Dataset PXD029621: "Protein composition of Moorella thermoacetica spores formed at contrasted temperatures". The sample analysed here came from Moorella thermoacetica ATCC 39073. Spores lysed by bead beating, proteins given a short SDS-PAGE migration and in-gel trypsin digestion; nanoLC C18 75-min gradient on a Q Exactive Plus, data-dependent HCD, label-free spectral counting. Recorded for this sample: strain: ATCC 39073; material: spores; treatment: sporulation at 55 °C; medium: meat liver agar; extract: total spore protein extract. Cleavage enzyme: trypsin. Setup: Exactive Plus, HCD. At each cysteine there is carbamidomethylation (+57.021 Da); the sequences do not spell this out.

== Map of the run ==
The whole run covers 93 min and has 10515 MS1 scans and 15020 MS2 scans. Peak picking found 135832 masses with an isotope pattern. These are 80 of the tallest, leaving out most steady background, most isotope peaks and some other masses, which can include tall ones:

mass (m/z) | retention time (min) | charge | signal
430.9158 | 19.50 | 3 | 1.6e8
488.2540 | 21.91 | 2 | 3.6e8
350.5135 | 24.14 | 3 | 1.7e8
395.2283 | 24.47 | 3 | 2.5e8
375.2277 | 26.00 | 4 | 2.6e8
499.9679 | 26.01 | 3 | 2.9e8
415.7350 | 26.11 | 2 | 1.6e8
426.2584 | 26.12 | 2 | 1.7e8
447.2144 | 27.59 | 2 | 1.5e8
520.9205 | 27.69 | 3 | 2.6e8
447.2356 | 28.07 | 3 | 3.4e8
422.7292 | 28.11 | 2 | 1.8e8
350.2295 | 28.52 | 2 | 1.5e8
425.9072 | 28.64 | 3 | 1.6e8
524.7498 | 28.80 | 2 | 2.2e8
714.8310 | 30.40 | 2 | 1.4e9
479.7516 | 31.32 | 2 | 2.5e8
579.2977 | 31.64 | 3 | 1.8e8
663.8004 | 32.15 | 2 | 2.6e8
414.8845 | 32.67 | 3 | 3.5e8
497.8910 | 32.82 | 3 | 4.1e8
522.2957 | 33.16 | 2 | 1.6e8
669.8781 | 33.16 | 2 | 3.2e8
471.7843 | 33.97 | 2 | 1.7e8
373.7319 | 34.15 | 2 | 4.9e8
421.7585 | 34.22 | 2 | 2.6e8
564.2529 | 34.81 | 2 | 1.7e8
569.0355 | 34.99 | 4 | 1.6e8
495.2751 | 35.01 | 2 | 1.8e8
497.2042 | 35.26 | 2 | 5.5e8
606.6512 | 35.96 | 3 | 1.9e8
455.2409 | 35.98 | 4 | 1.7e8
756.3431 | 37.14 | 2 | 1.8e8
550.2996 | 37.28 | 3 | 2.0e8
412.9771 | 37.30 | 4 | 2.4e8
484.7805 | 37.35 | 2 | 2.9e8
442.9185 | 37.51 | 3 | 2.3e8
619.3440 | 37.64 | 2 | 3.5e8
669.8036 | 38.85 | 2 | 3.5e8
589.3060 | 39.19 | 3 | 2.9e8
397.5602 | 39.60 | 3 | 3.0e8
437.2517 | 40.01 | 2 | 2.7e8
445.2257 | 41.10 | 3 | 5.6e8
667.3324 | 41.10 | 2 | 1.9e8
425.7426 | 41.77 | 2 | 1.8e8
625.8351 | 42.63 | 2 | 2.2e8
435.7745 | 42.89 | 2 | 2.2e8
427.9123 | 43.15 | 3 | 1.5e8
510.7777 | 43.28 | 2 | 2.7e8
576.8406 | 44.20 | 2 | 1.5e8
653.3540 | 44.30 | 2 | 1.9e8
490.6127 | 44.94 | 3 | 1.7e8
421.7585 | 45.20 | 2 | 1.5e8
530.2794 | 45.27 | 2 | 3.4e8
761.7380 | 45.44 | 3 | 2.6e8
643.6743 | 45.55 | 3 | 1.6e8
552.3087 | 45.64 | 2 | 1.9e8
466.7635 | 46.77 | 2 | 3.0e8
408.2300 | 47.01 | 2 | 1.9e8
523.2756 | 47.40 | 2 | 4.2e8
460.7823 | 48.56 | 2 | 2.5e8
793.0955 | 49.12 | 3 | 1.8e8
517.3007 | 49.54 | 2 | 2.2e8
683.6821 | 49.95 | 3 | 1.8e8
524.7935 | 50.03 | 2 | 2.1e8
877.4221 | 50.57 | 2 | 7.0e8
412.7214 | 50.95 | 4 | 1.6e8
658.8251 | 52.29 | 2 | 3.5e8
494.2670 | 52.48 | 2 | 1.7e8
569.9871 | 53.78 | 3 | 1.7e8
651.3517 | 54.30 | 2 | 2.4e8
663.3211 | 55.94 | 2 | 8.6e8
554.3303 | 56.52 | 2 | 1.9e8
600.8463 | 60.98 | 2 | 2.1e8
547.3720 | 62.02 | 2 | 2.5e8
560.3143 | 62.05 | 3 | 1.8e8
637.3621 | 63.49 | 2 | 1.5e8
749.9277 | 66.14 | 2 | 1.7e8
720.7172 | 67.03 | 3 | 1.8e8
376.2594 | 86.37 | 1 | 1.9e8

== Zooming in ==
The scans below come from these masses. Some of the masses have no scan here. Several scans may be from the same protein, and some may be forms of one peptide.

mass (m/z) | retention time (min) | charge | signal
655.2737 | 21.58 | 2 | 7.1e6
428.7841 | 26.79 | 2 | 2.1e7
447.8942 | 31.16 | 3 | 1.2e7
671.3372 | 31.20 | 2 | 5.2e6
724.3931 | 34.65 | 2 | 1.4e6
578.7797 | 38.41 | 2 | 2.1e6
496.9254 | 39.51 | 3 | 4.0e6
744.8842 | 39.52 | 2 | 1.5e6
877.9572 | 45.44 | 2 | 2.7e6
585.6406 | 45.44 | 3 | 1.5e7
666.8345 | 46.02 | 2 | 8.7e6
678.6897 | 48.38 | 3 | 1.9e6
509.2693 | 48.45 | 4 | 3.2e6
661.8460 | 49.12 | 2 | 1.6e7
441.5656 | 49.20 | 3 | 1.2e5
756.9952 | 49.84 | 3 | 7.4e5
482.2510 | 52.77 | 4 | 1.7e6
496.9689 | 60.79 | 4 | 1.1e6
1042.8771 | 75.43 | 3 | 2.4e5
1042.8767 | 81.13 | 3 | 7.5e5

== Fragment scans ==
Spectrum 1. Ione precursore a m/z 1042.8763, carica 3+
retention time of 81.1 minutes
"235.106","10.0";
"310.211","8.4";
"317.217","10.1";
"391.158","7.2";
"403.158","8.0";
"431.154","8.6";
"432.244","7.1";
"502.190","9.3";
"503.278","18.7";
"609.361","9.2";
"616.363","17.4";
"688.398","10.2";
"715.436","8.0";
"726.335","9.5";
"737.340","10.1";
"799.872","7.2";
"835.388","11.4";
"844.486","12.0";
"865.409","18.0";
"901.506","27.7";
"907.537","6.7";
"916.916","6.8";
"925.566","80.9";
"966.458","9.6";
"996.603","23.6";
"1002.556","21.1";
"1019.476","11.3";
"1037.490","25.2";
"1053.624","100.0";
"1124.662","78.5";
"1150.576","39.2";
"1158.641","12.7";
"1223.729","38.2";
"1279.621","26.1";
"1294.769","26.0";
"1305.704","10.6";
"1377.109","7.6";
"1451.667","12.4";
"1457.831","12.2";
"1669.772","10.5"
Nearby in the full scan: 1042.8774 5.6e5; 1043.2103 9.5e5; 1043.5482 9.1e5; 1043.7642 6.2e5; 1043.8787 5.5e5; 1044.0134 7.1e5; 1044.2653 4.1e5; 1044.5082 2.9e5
Proposed sequence: SNAVDHLQTAIEN(+0.98)GFAYAVAGAPLVIADGLK
Match confidence: strong
Source protein: 4Fe-4S ferredoxin, iron-sulfur binding protein (Moth_1109, Q2RJG6)
Peak identities:
mz,ion
235.106,int(AY)
310.211,int(PLV)
317.217,y3
391.158,int(N(+0.98)GFA)
432.244,y4
503.278,y5
609.361,int(PLVIAD)
616.363,y6
715.436,y7
726.335,b14 2+
799.872,b15 2+
835.388,b16 2+
865.409,b8
916.916,b17 2+
925.566,y9
966.458,b9
996.603,y10
1019.476,b10-H2O
1037.490,b10
1053.624,y11
1124.662,y12
1150.576,b11
1223.729,y13
1279.621,b12
1294.769,y14
1451.667,b14
1457.831,y15
1669.772,b16

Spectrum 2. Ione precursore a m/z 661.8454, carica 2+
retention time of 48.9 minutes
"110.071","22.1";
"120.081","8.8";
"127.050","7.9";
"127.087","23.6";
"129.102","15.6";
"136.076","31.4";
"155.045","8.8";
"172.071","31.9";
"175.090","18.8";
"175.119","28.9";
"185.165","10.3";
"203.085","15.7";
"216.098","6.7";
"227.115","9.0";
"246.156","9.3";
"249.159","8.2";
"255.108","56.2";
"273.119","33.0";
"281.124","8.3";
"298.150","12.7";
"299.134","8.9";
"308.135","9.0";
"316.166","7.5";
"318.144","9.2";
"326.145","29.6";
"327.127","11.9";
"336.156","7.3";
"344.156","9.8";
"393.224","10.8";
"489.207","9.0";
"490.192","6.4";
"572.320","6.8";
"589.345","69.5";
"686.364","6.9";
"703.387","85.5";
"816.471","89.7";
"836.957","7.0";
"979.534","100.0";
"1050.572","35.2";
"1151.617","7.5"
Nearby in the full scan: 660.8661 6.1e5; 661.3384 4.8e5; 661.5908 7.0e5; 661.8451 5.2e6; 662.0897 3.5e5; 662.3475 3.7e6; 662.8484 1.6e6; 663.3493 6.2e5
Proposed sequence: GNTAYINPVFAR
Match confidence: very strong
Source protein: 4Fe-4S ferredoxin, iron-sulfur binding protein (Moth_1109, Q2RJG6)
Peak identities:
mz,ion
120.081,immonium F
136.076,immonium Y
155.045,b2-NH3
172.071,b2
175.119,y1
216.098,int(NT)
246.156,y2
255.108,b3-H2O
273.119,b3
318.144,int(TAY-H2O)
326.145,b4-H2O
327.127,b4-NH3
336.156,int(TAY)
344.156,b4
393.224,y3
489.207,b5-H2O
490.192,b5-NH3
572.320,y5-NH3
589.345,y5
686.364,y6-NH3
703.387,y6
816.471,y7
979.534,y8
1050.572,y9
1151.617,y10

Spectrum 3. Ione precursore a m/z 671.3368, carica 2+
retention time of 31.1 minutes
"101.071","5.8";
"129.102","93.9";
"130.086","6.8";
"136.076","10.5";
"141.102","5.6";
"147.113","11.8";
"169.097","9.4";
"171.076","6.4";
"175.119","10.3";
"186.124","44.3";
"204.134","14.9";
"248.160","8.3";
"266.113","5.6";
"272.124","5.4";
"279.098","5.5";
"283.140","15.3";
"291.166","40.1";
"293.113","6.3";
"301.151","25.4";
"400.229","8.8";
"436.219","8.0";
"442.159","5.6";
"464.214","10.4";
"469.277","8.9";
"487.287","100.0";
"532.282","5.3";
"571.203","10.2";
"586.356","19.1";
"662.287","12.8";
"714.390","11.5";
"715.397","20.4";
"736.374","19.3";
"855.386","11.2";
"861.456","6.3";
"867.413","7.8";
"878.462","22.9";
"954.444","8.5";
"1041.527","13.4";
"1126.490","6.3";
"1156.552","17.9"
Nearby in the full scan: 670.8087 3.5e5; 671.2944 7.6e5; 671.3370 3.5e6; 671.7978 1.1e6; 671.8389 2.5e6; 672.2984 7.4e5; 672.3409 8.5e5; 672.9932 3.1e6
Proposed sequence: GKDYYEVPVSGK
Match confidence: very strong
Source protein: 4Fe-4S ferredoxin, iron-sulfur binding protein (Moth_1109, Q2RJG6)
Peak identities:
mz,ion
129.102,y1-H2O
130.086,y1-NH3
136.076,immonium Y
147.113,y1
169.097,b2-NH3
186.124,b2
204.134,y2
279.098,int(DY)
283.140,b3-H2O
291.166,y3
293.113,int(YE)
301.151,b3
436.219,a4
442.159,int(DYY)
464.214,b4
469.277,y5-H2O
487.287,y5
571.203,int(DYYE)
586.356,y6
715.397,y7
855.386,b7
878.462,y8
1041.527,y9
1156.552,y10
Probably mixed in: QSGDSMGFNAATR [z=2] - y1 175.119, y5 532.282, y7 736.374, y8 867.413, y9 954.444, y11 1126.490

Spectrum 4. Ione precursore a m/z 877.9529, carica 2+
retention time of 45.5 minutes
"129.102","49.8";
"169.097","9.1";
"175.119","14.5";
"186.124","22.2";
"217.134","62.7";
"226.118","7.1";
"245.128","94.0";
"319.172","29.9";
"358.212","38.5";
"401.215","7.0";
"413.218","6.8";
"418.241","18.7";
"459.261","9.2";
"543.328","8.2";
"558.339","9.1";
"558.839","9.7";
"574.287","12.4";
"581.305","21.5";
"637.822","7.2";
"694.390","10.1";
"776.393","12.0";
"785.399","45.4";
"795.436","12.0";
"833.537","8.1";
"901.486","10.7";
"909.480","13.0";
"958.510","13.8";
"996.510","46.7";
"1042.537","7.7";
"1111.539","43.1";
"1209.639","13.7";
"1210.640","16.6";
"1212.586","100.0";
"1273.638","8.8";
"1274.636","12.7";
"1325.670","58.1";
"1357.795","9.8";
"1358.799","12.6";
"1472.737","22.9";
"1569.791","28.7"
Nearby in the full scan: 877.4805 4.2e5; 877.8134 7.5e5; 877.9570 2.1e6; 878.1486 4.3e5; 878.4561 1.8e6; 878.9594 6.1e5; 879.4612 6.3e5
Proposed sequence: GKPFLTDSNTLYVGSR
Match confidence: strong
Source protein: 4Fe-4S ferredoxin, iron-sulfur binding protein (Moth_1109, Q2RJG6)
Peak identities:
mz,ion
169.097,b2-NH3
175.119,y1
186.124,b2
217.134,int(PF-CO)
245.128,int(PF)
319.172,y3
358.212,int(PFL)
401.215,y4-NH3
413.218,b4-NH3
418.241,y4
459.261,int(PFLT)
543.328,b5
574.287,int(PFLTD)
581.305,y5
694.390,y6
776.393,y14-H2O 2+
785.399,y14 2+
795.436,y7
909.480,y8
996.510,y9
1111.539,y10
1212.586,y11
1325.670,y12
1472.737,y13
1569.791,y14

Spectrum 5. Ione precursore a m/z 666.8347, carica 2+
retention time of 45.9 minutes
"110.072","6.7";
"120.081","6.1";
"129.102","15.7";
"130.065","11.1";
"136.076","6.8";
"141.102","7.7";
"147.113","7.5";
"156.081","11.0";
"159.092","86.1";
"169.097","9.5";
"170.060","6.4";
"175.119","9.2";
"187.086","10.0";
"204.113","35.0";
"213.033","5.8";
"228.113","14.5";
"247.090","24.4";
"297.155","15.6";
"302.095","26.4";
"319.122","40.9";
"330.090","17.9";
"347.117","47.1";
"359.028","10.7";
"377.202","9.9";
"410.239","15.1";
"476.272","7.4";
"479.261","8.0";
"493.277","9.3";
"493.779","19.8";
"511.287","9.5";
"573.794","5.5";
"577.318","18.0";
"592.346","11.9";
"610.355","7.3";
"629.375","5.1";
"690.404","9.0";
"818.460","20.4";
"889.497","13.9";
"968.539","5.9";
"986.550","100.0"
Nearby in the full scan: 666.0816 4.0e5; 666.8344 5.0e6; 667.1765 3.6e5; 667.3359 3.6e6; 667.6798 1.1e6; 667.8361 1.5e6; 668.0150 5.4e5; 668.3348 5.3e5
Proposed sequence: WCPAGAITVTEK
Match confidence: very strong
Source protein: 4Fe-4S ferredoxin, iron-sulfur binding protein (Moth_1109, Q2RJG6)
Peak identities:
mz,ion
129.102,y1-H2O
141.102,int(PA-CO)
147.113,y1
159.092,immonium W
169.097,int(PA)
297.155,int(PAGA)
319.122,a2
347.117,b2
377.202,y3
410.239,int(PAGAI)
476.272,y4
493.779,y10 2+
511.287,int(PAGAIT)
573.794,y11 2+
577.318,y5
690.404,y6
818.460,y8
889.497,y9
968.539,y10-H2O
986.550,y10

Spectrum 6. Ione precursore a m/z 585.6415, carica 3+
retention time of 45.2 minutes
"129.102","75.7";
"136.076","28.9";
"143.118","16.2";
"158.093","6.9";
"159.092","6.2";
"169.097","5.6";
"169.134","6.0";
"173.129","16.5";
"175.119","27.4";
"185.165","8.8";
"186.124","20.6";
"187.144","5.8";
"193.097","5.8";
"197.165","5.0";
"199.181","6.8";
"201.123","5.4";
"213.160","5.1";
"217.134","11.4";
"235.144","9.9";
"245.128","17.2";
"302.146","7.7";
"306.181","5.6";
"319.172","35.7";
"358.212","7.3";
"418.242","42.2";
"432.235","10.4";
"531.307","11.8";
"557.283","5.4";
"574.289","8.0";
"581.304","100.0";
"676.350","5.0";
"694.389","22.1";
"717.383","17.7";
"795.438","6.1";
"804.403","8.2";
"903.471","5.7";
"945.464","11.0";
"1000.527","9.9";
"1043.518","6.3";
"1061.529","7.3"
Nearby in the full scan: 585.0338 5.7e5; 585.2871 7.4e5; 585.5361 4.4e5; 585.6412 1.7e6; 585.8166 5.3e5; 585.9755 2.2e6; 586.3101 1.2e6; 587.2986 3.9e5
Same neutral mass as scan 4, at another charge and at about the same time. Shared peaks include scan 4's b2, y1, y3, y4, y5, y6 and y7.
Proposed sequence: GKPFLTDSNTLYVGSR
Match confidence: strong
Source protein: 4Fe-4S ferredoxin, iron-sulfur binding protein (Moth_1109, Q2RJG6)
Peak identities:
mz,ion
136.076,immonium Y
158.093,y1-NH3
169.097,b2-NH3
175.119,y1
186.124,b2
245.128,y2-NH3
302.146,y3-NH3
319.172,y3
358.212,int(PFL)
418.242,y4
574.289,int(PFLTD)
581.304,y5
694.389,y6
795.438,y7
1043.518,b10-H2O
1061.529,b10

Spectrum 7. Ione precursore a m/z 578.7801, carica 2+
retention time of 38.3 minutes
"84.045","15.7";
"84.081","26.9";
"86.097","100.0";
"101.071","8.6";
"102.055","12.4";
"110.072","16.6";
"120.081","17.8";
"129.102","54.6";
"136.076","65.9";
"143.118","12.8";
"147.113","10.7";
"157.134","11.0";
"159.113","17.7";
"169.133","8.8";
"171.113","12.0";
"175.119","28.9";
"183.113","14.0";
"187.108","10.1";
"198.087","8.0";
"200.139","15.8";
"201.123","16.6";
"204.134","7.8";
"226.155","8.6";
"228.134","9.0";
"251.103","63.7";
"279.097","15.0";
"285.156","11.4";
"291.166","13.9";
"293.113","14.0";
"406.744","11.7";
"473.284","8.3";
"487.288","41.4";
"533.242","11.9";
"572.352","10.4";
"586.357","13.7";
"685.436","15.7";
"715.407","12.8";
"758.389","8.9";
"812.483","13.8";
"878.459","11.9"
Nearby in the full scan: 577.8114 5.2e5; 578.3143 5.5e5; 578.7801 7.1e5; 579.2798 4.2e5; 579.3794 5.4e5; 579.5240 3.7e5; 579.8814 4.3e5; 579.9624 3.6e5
Against scan 3, this peptide measures about 185.11 Da lighter. Shared peaks include that scan's y1, y2, y3, y5, y6 and y8. Moved by the same mass: that scan's b4 to 279.097 (b2 here).
Proposed sequence: DYYEVPVSGK
Match confidence: very strong
Source protein: 4Fe-4S ferredoxin, iron-sulfur binding protein (Moth_1109, Q2RJG6)
Peak identities:
mz,ion
84.045,immonium E-H2O
84.081,immonium K-NH3
102.055,immonium E
129.102,y1-H2O
136.076,immonium Y
147.113,y1
187.108,y2-NH3
204.134,y2
251.103,a2
279.097,b2
291.166,y3
487.288,y5
586.357,y6
878.459,y8

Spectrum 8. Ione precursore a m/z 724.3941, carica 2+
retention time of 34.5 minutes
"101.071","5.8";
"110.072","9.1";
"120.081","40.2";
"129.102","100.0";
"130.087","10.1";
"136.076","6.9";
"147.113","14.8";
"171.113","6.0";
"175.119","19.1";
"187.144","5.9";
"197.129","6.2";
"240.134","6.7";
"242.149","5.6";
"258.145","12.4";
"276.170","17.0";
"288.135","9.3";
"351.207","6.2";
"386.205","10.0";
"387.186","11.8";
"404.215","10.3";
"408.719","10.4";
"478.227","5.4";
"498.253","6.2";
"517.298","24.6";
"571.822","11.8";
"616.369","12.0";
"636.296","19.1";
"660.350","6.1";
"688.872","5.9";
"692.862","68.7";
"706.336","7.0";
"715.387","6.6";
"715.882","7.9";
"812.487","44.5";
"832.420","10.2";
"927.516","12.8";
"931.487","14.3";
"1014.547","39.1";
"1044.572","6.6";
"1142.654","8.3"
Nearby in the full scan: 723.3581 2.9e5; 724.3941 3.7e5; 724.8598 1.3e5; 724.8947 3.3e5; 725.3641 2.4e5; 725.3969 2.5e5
Proposed sequence: ASFKSDPVVLQEK
Match confidence: very strong
Source protein: 4Fe-4S ferredoxin, iron-sulfur binding protein (Moth_1109, Q2RJG6)
Peak identities:
mz,ion
101.071,immonium Q
120.081,immonium F
129.102,y1-H2O
130.087,y1-NH3
147.113,y1
197.129,int(PV)
242.149,int(LQ)
258.145,y2-H2O
276.170,int(FK)
288.135,b3-H2O
386.205,y3-H2O
387.186,y3-NH3
404.215,y3
478.227,int(FKSD)
517.298,y4
571.822,y10 2+
616.369,y5
636.296,b6
688.872,y12 2+
715.387,parent-H2O 2+
715.882,parent-NH3 2+
812.487,y7
832.420,b8
927.516,y8
931.487,b9
1014.547,y9
1044.572,b10

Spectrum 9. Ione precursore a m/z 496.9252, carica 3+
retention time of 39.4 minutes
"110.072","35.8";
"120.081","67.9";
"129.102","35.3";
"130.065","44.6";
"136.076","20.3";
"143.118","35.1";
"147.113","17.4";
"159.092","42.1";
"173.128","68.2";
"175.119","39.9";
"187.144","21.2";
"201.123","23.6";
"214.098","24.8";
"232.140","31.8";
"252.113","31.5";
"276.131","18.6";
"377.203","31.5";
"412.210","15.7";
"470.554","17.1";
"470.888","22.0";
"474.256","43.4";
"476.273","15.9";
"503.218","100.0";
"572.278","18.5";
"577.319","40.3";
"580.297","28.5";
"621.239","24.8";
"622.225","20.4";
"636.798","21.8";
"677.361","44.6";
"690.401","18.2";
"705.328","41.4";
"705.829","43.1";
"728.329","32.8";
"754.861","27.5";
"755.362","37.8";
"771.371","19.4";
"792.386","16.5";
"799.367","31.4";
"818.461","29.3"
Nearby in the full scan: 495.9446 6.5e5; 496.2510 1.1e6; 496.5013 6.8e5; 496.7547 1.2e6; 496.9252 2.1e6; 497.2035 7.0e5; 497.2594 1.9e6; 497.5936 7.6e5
Relative to scan 5, the neutral mass is about 156.10 Da heavier. The peaks in common include that scan's y1, y3, y4, y5, y6 and y8. Shifted by that mass: scan 5's b2 to 503.218 (b3 here).
Proposed sequence: RWCPAGAITVTEK
Match confidence: very strong
Source protein: 4Fe-4S ferredoxin, iron-sulfur binding protein (Moth_1109, Q2RJG6)
Peak identities:
mz,ion
129.102,y1-H2O
147.113,y1
159.092,immonium W
252.113,b3 2+
377.203,y3
476.273,y4
503.218,b3
577.319,y5
690.401,y6
728.329,b6
771.371,a7
799.367,b7
818.461,y8

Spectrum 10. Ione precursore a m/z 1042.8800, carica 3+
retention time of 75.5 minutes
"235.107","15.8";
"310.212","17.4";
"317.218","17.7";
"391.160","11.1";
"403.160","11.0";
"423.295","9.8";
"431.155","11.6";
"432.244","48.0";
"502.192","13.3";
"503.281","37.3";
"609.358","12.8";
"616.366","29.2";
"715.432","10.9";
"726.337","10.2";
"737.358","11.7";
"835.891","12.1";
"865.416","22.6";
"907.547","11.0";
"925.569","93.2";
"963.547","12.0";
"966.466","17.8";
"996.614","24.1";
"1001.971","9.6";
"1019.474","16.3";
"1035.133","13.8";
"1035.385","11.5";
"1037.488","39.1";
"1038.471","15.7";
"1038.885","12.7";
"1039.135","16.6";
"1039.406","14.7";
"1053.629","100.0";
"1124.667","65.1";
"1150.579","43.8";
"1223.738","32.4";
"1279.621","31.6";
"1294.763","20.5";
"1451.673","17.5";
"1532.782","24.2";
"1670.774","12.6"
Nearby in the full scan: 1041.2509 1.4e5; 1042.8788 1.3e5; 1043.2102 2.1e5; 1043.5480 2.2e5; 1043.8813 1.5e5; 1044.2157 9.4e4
The same precursor as scan 1, but 6 min earlier. The peaks in common include scan 1's y6, y7, y9, y10, y11, y12, y13 and y14.
Proposed sequence: SNAVDHLQTAIEN(+0.98)GFAYAVAGAPLVIADGLK
Match confidence: strong
Source protein: 4Fe-4S ferredoxin, iron-sulfur binding protein (Moth_1109, Q2RJG6)
Peak identities:
mz,ion
235.107,int(AY)
310.212,int(PLV)
317.218,y3
391.160,int(N(+0.98)GFA)
423.295,int(PLVI)
432.244,y4
503.281,y5
609.358,int(PLVIAD)
616.366,y6
715.432,y7
726.337,b14 2+
737.358,b7
865.416,b8
907.547,y9-H2O
925.569,y9
966.466,b9
996.614,y10
1001.971,b19 2+
1019.474,b10-H2O
1037.488,b10
1053.629,y11
1124.667,y12
1150.579,b11
1223.738,y13
1279.621,b12
1294.763,y14
1451.673,b14

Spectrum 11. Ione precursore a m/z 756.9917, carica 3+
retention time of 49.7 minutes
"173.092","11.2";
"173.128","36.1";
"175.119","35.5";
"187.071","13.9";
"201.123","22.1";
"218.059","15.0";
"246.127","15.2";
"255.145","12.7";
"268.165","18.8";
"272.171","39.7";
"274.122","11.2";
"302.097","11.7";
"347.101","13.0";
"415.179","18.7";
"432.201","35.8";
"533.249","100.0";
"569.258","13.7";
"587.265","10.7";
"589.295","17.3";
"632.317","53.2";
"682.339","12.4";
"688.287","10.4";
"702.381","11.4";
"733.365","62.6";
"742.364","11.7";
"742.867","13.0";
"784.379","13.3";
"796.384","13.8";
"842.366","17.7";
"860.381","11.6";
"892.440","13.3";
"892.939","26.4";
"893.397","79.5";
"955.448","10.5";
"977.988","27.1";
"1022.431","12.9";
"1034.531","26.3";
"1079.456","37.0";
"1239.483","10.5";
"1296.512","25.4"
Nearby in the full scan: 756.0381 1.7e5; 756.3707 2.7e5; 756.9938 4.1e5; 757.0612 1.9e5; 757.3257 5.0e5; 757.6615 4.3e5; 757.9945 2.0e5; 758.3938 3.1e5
Proposed sequence: ATIN(+0.98)GELCIGCGECTVTCPR
Match confidence: strong
Source protein: 4Fe-4S ferredoxin, iron-sulfur binding protein (Moth_1109, Q2RJG6)
Peak identities:
mz,ion
173.092,b2
173.128,int(TV-CO)
175.119,y1
187.071,int(GE)
201.123,int(TV)
218.059,int(GC)
246.127,int(LC-CO)
255.145,y2-NH3
268.165,b3-H2O
272.171,y2
274.122,int(LC)
302.097,int(N(+0.98)GE)
347.101,int(CGE)
415.179,y3-NH3
432.201,y3
533.249,y4
569.258,b6-H2O
587.265,b6
632.317,y5
682.339,b7-H2O
733.365,y6
842.366,b8-H2O
860.381,b8
893.397,y7
955.448,b9-H2O
1022.431,y8
1079.456,y9
1239.483,y10
1296.512,y11

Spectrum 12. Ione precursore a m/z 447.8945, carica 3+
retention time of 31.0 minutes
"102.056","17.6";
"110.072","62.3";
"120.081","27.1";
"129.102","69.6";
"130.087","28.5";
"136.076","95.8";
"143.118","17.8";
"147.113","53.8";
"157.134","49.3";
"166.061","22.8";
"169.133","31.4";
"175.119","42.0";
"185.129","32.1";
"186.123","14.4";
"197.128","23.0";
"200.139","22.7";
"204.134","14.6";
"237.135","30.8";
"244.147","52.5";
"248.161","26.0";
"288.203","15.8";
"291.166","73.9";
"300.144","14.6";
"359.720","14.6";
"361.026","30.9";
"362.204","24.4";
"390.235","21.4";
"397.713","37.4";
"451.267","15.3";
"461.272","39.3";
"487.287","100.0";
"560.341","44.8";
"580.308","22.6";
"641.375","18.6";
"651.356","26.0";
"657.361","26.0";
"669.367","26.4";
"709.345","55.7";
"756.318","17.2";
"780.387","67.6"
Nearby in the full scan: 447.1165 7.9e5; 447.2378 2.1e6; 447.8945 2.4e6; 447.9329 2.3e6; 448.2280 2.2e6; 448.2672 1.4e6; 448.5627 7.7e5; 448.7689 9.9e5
Same neutral mass as scan 3, in a different charge state and at about the same time. Recurring here: that scan's b2, y1, y2, y3 and y5.
Proposed sequence: GKDYYEVPVSGK
Match confidence: very strong
Source protein: 4Fe-4S ferredoxin, iron-sulfur binding protein (Moth_1109, Q2RJG6)
Peak identities:
mz,ion
102.056,immonium E
129.102,y1-H2O
130.087,y1-NH3
136.076,immonium Y
147.113,y1
186.123,b2
204.134,y2
244.147,y5 2+
291.166,y3
390.235,y4
487.287,y5
756.318,b6
Probably mixed in: GIRPGSTLVVNTK [z=3] - y2 248.161, y3 362.204, y4 461.272, y5 560.341, b7 669.367

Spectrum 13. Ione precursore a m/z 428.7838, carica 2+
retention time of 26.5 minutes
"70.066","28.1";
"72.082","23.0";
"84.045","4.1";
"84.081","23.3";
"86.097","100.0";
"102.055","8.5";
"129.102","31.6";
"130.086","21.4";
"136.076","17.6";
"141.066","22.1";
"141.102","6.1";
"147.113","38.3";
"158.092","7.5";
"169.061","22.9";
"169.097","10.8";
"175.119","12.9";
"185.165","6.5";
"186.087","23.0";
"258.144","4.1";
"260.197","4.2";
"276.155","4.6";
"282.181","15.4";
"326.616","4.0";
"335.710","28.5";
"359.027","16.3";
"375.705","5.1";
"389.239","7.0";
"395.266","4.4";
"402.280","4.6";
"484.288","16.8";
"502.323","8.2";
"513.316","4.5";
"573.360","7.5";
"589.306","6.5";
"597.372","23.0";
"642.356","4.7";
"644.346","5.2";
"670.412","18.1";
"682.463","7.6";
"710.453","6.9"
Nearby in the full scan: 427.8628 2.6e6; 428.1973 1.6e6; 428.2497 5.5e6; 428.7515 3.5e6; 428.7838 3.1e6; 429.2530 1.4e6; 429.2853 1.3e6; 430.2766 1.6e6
Proposed sequence: RVVELIK
Match confidence: strong
Source protein: 4Fe-4S ferredoxin, iron-sulfur binding protein (Moth_1109, Q2RJG6)
Peak identities:
mz,ion
72.082,immonium V
84.045,immonium E-H2O
84.081,immonium K-NH3
86.097,immonium L/I
102.055,immonium E
129.102,y1-H2O
130.086,y1-NH3
147.113,y1
260.197,y2
484.288,b4
502.323,y4
597.372,b5
682.463,a6
710.453,b6

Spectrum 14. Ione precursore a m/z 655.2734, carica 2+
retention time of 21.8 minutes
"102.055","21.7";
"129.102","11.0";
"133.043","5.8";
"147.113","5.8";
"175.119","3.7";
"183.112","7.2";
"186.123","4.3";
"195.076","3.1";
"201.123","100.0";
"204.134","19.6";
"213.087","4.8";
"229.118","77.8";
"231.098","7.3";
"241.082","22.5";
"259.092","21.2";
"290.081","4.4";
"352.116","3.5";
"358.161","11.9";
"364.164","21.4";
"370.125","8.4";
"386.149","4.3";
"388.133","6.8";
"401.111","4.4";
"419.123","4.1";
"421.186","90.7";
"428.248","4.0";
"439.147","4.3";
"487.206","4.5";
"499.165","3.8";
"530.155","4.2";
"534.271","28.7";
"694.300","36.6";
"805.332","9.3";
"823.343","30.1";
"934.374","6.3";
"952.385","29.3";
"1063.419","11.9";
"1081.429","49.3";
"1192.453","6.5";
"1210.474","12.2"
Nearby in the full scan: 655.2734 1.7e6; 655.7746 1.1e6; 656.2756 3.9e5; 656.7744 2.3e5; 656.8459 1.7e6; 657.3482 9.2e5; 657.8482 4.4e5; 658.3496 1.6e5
Proposed sequence: VEEEECIGCGK
Match confidence: very strong
Source protein: 4Fe-4S ferredoxin, iron-sulfur binding protein (Moth_1109, Q2RJG6)
Peak identities:
mz,ion
102.055,immonium E
129.102,y1-H2O
133.043,immonium C(cam)
147.113,y1
186.123,y2-H2O
201.123,a2
204.134,y2
229.118,b2
231.098,int(EE-CO)
241.082,int(EE-H2O)
259.092,int(EE)
290.081,int(EC)
358.161,b3
364.164,y3
370.125,int(EEE-H2O)
388.133,int(EEE)
401.111,int(EEC-H2O)
419.123,int(EEC)
421.186,y4
487.206,b4
534.271,y5
694.300,y6
805.332,y7-H2O
823.343,y7
934.374,y8-H2O
952.385,y8
1063.419,y9-H2O
1081.429,y9
1192.453,y10-H2O
1210.474,y10

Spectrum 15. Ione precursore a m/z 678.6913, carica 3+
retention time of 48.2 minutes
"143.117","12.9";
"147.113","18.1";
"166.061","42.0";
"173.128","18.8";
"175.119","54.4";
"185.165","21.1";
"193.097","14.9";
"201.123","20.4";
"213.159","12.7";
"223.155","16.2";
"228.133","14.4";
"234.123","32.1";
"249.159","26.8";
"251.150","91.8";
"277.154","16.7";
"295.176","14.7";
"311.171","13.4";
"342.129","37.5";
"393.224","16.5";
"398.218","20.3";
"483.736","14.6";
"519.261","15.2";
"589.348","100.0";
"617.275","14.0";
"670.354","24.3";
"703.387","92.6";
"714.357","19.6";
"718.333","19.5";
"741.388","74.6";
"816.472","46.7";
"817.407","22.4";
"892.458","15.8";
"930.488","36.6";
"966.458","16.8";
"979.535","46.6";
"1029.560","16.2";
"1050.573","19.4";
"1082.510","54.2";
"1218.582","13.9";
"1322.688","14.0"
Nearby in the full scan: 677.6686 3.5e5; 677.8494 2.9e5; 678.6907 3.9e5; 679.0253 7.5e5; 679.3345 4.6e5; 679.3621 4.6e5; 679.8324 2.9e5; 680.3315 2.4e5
Compared with scan 2, the neutral mass is about 711.38 Da heavier. Shared peaks include that scan's y1, y3, y5, y6, y7, y8 and y9.
Proposed sequence: IHFGEKGNTAYINPVFAR
Match confidence: very strong
Source protein: 4Fe-4S ferredoxin, iron-sulfur binding protein (Moth_1109, Q2RJG6)
Peak identities:
mz,ion
175.119,y1
223.155,a2
228.133,int(IN)
249.159,int(YI-CO)
251.150,b2
277.154,int(YI)
295.176,y5 2+
311.171,int(NPV)
393.224,y3
398.218,b3
519.261,b10-H2O 2+
589.348,y5
703.387,y6
714.357,b13-H2O 2+
816.472,y7
892.458,y16 2+
979.535,y8
1050.573,y9
1218.582,b11
1322.688,y12
Probably mixed in: LSQVLVEEGLDR [z=2] - b2 201.123, y6 718.333, y7 817.407, y8 930.488, y9 1029.560

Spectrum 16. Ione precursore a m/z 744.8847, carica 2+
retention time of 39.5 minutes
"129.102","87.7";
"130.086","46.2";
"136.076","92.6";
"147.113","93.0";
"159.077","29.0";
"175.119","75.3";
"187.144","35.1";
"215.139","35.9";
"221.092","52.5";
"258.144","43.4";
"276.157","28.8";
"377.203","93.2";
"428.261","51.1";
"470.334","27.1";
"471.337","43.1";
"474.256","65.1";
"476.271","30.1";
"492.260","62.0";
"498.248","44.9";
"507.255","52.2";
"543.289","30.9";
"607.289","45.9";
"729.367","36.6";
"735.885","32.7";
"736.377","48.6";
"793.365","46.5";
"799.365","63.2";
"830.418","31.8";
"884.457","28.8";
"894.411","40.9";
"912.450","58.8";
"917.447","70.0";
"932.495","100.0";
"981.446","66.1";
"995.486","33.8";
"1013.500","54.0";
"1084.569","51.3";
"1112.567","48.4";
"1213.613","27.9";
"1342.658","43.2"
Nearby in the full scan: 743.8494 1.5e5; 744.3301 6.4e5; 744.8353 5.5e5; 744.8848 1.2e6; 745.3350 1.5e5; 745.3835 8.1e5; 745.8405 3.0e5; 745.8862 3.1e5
The same neutral mass as scan 9, at another charge and at about the same time. The peaks in common include scan 9's b7, y1, y3 and y4.
Proposed sequence: RWCPAGAITVTEK
Match confidence: very strong
Source protein: 4Fe-4S ferredoxin, iron-sulfur binding protein (Moth_1109, Q2RJG6)
Peak identities:
mz,ion
129.102,y1-H2O
130.086,y1-NH3
147.113,y1
187.144,int(IT-CO)
215.139,int(IT)
258.144,y2-H2O
276.157,y2
377.203,y3
476.271,y4
498.248,b9-H2O 2+
507.255,b9 2+
735.885,parent-H2O 2+
736.377,parent-NH3 2+
799.365,b7
884.457,a8
912.450,b8
995.486,b9-H2O
1013.500,b9
1084.569,a10
1112.567,b10
1213.613,b11
1342.658,b12
Probably mixed in: YGTGQSTWDGIM(+15.99)R [z=2] - y1 175.119, b2 221.092, y4 492.260, y5 607.289, y6 793.365, y7 894.411, y8 981.446

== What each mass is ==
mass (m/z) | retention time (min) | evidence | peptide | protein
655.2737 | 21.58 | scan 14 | VEEEECIGCGK | 4Fe-4S ferredoxin, iron-sulfur binding protein (Q2RJG6)
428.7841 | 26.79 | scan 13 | RVVELIK | 4Fe-4S ferredoxin, iron-sulfur binding protein (Q2RJG6)
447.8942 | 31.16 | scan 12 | GKDYYEVPVSGK | 4Fe-4S ferredoxin, iron-sulfur binding protein (Q2RJG6)
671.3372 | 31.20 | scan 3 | GKDYYEVPVSGK | 4Fe-4S ferredoxin, iron-sulfur binding protein (Q2RJG6)
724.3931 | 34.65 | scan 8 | ASFKSDPVVLQEK | 4Fe-4S ferredoxin, iron-sulfur binding protein (Q2RJG6)
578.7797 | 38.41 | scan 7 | DYYEVPVSGK | 4Fe-4S ferredoxin, iron-sulfur binding protein (Q2RJG6)
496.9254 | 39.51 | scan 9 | RWCPAGAITVTEK | 4Fe-4S ferredoxin, iron-sulfur binding protein (Q2RJG6)
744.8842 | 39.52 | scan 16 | RWCPAGAITVTEK | 4Fe-4S ferredoxin, iron-sulfur binding protein (Q2RJG6)
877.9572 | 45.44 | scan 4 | GKPFLTDSNTLYVGSR | 4Fe-4S ferredoxin, iron-sulfur binding protein (Q2RJG6)
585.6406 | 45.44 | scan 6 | GKPFLTDSNTLYVGSR | 4Fe-4S ferredoxin, iron-sulfur binding protein (Q2RJG6)
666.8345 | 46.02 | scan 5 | WCPAGAITVTEK | 4Fe-4S ferredoxin, iron-sulfur binding protein (Q2RJG6)
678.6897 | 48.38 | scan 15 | IHFGEKGNTAYINPVFAR | 4Fe-4S ferredoxin, iron-sulfur binding protein (Q2RJG6)
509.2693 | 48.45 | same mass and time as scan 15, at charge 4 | IHFGEKGNTAYINPVFAR | 4Fe-4S ferredoxin, iron-sulfur binding protein (Q2RJG6)
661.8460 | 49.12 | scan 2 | GNTAYINPVFAR | 4Fe-4S ferredoxin, iron-sulfur binding protein (Q2RJG6)
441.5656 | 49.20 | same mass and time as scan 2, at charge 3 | GNTAYINPVFAR | 4Fe-4S ferredoxin, iron-sulfur binding protein (Q2RJG6)
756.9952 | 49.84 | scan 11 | ATIN(+0.98)GELCIGCGECTVTCPR | 4Fe-4S ferredoxin, iron-sulfur binding protein (Q2RJG6)
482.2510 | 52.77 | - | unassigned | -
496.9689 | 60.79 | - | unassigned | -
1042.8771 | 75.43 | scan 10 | SNAVDHLQTAIEN(+0.98)GFAYAVAGAPLVIADGLK | 4Fe-4S ferredoxin, iron-sulfur binding protein (Q2RJG6)
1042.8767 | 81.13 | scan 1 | SNAVDHLQTAIEN(+0.98)GFAYAVAGAPLVIADGLK | 4Fe-4S ferredoxin, iron-sulfur binding protein (Q2RJG6)

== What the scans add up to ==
- Scans 1, 2, 3, 4, 5, 6, 7, 8, 9, 10, 11, 12, 13, 14, 15 and 16: 12 peptides of 4Fe-4S ferredoxin, iron-sulfur binding protein (Moth_1109, Q2RJG6). These scans cover residues 45-69, 73-131, 190-200, 203-235 and 240-252 of its 365 residues.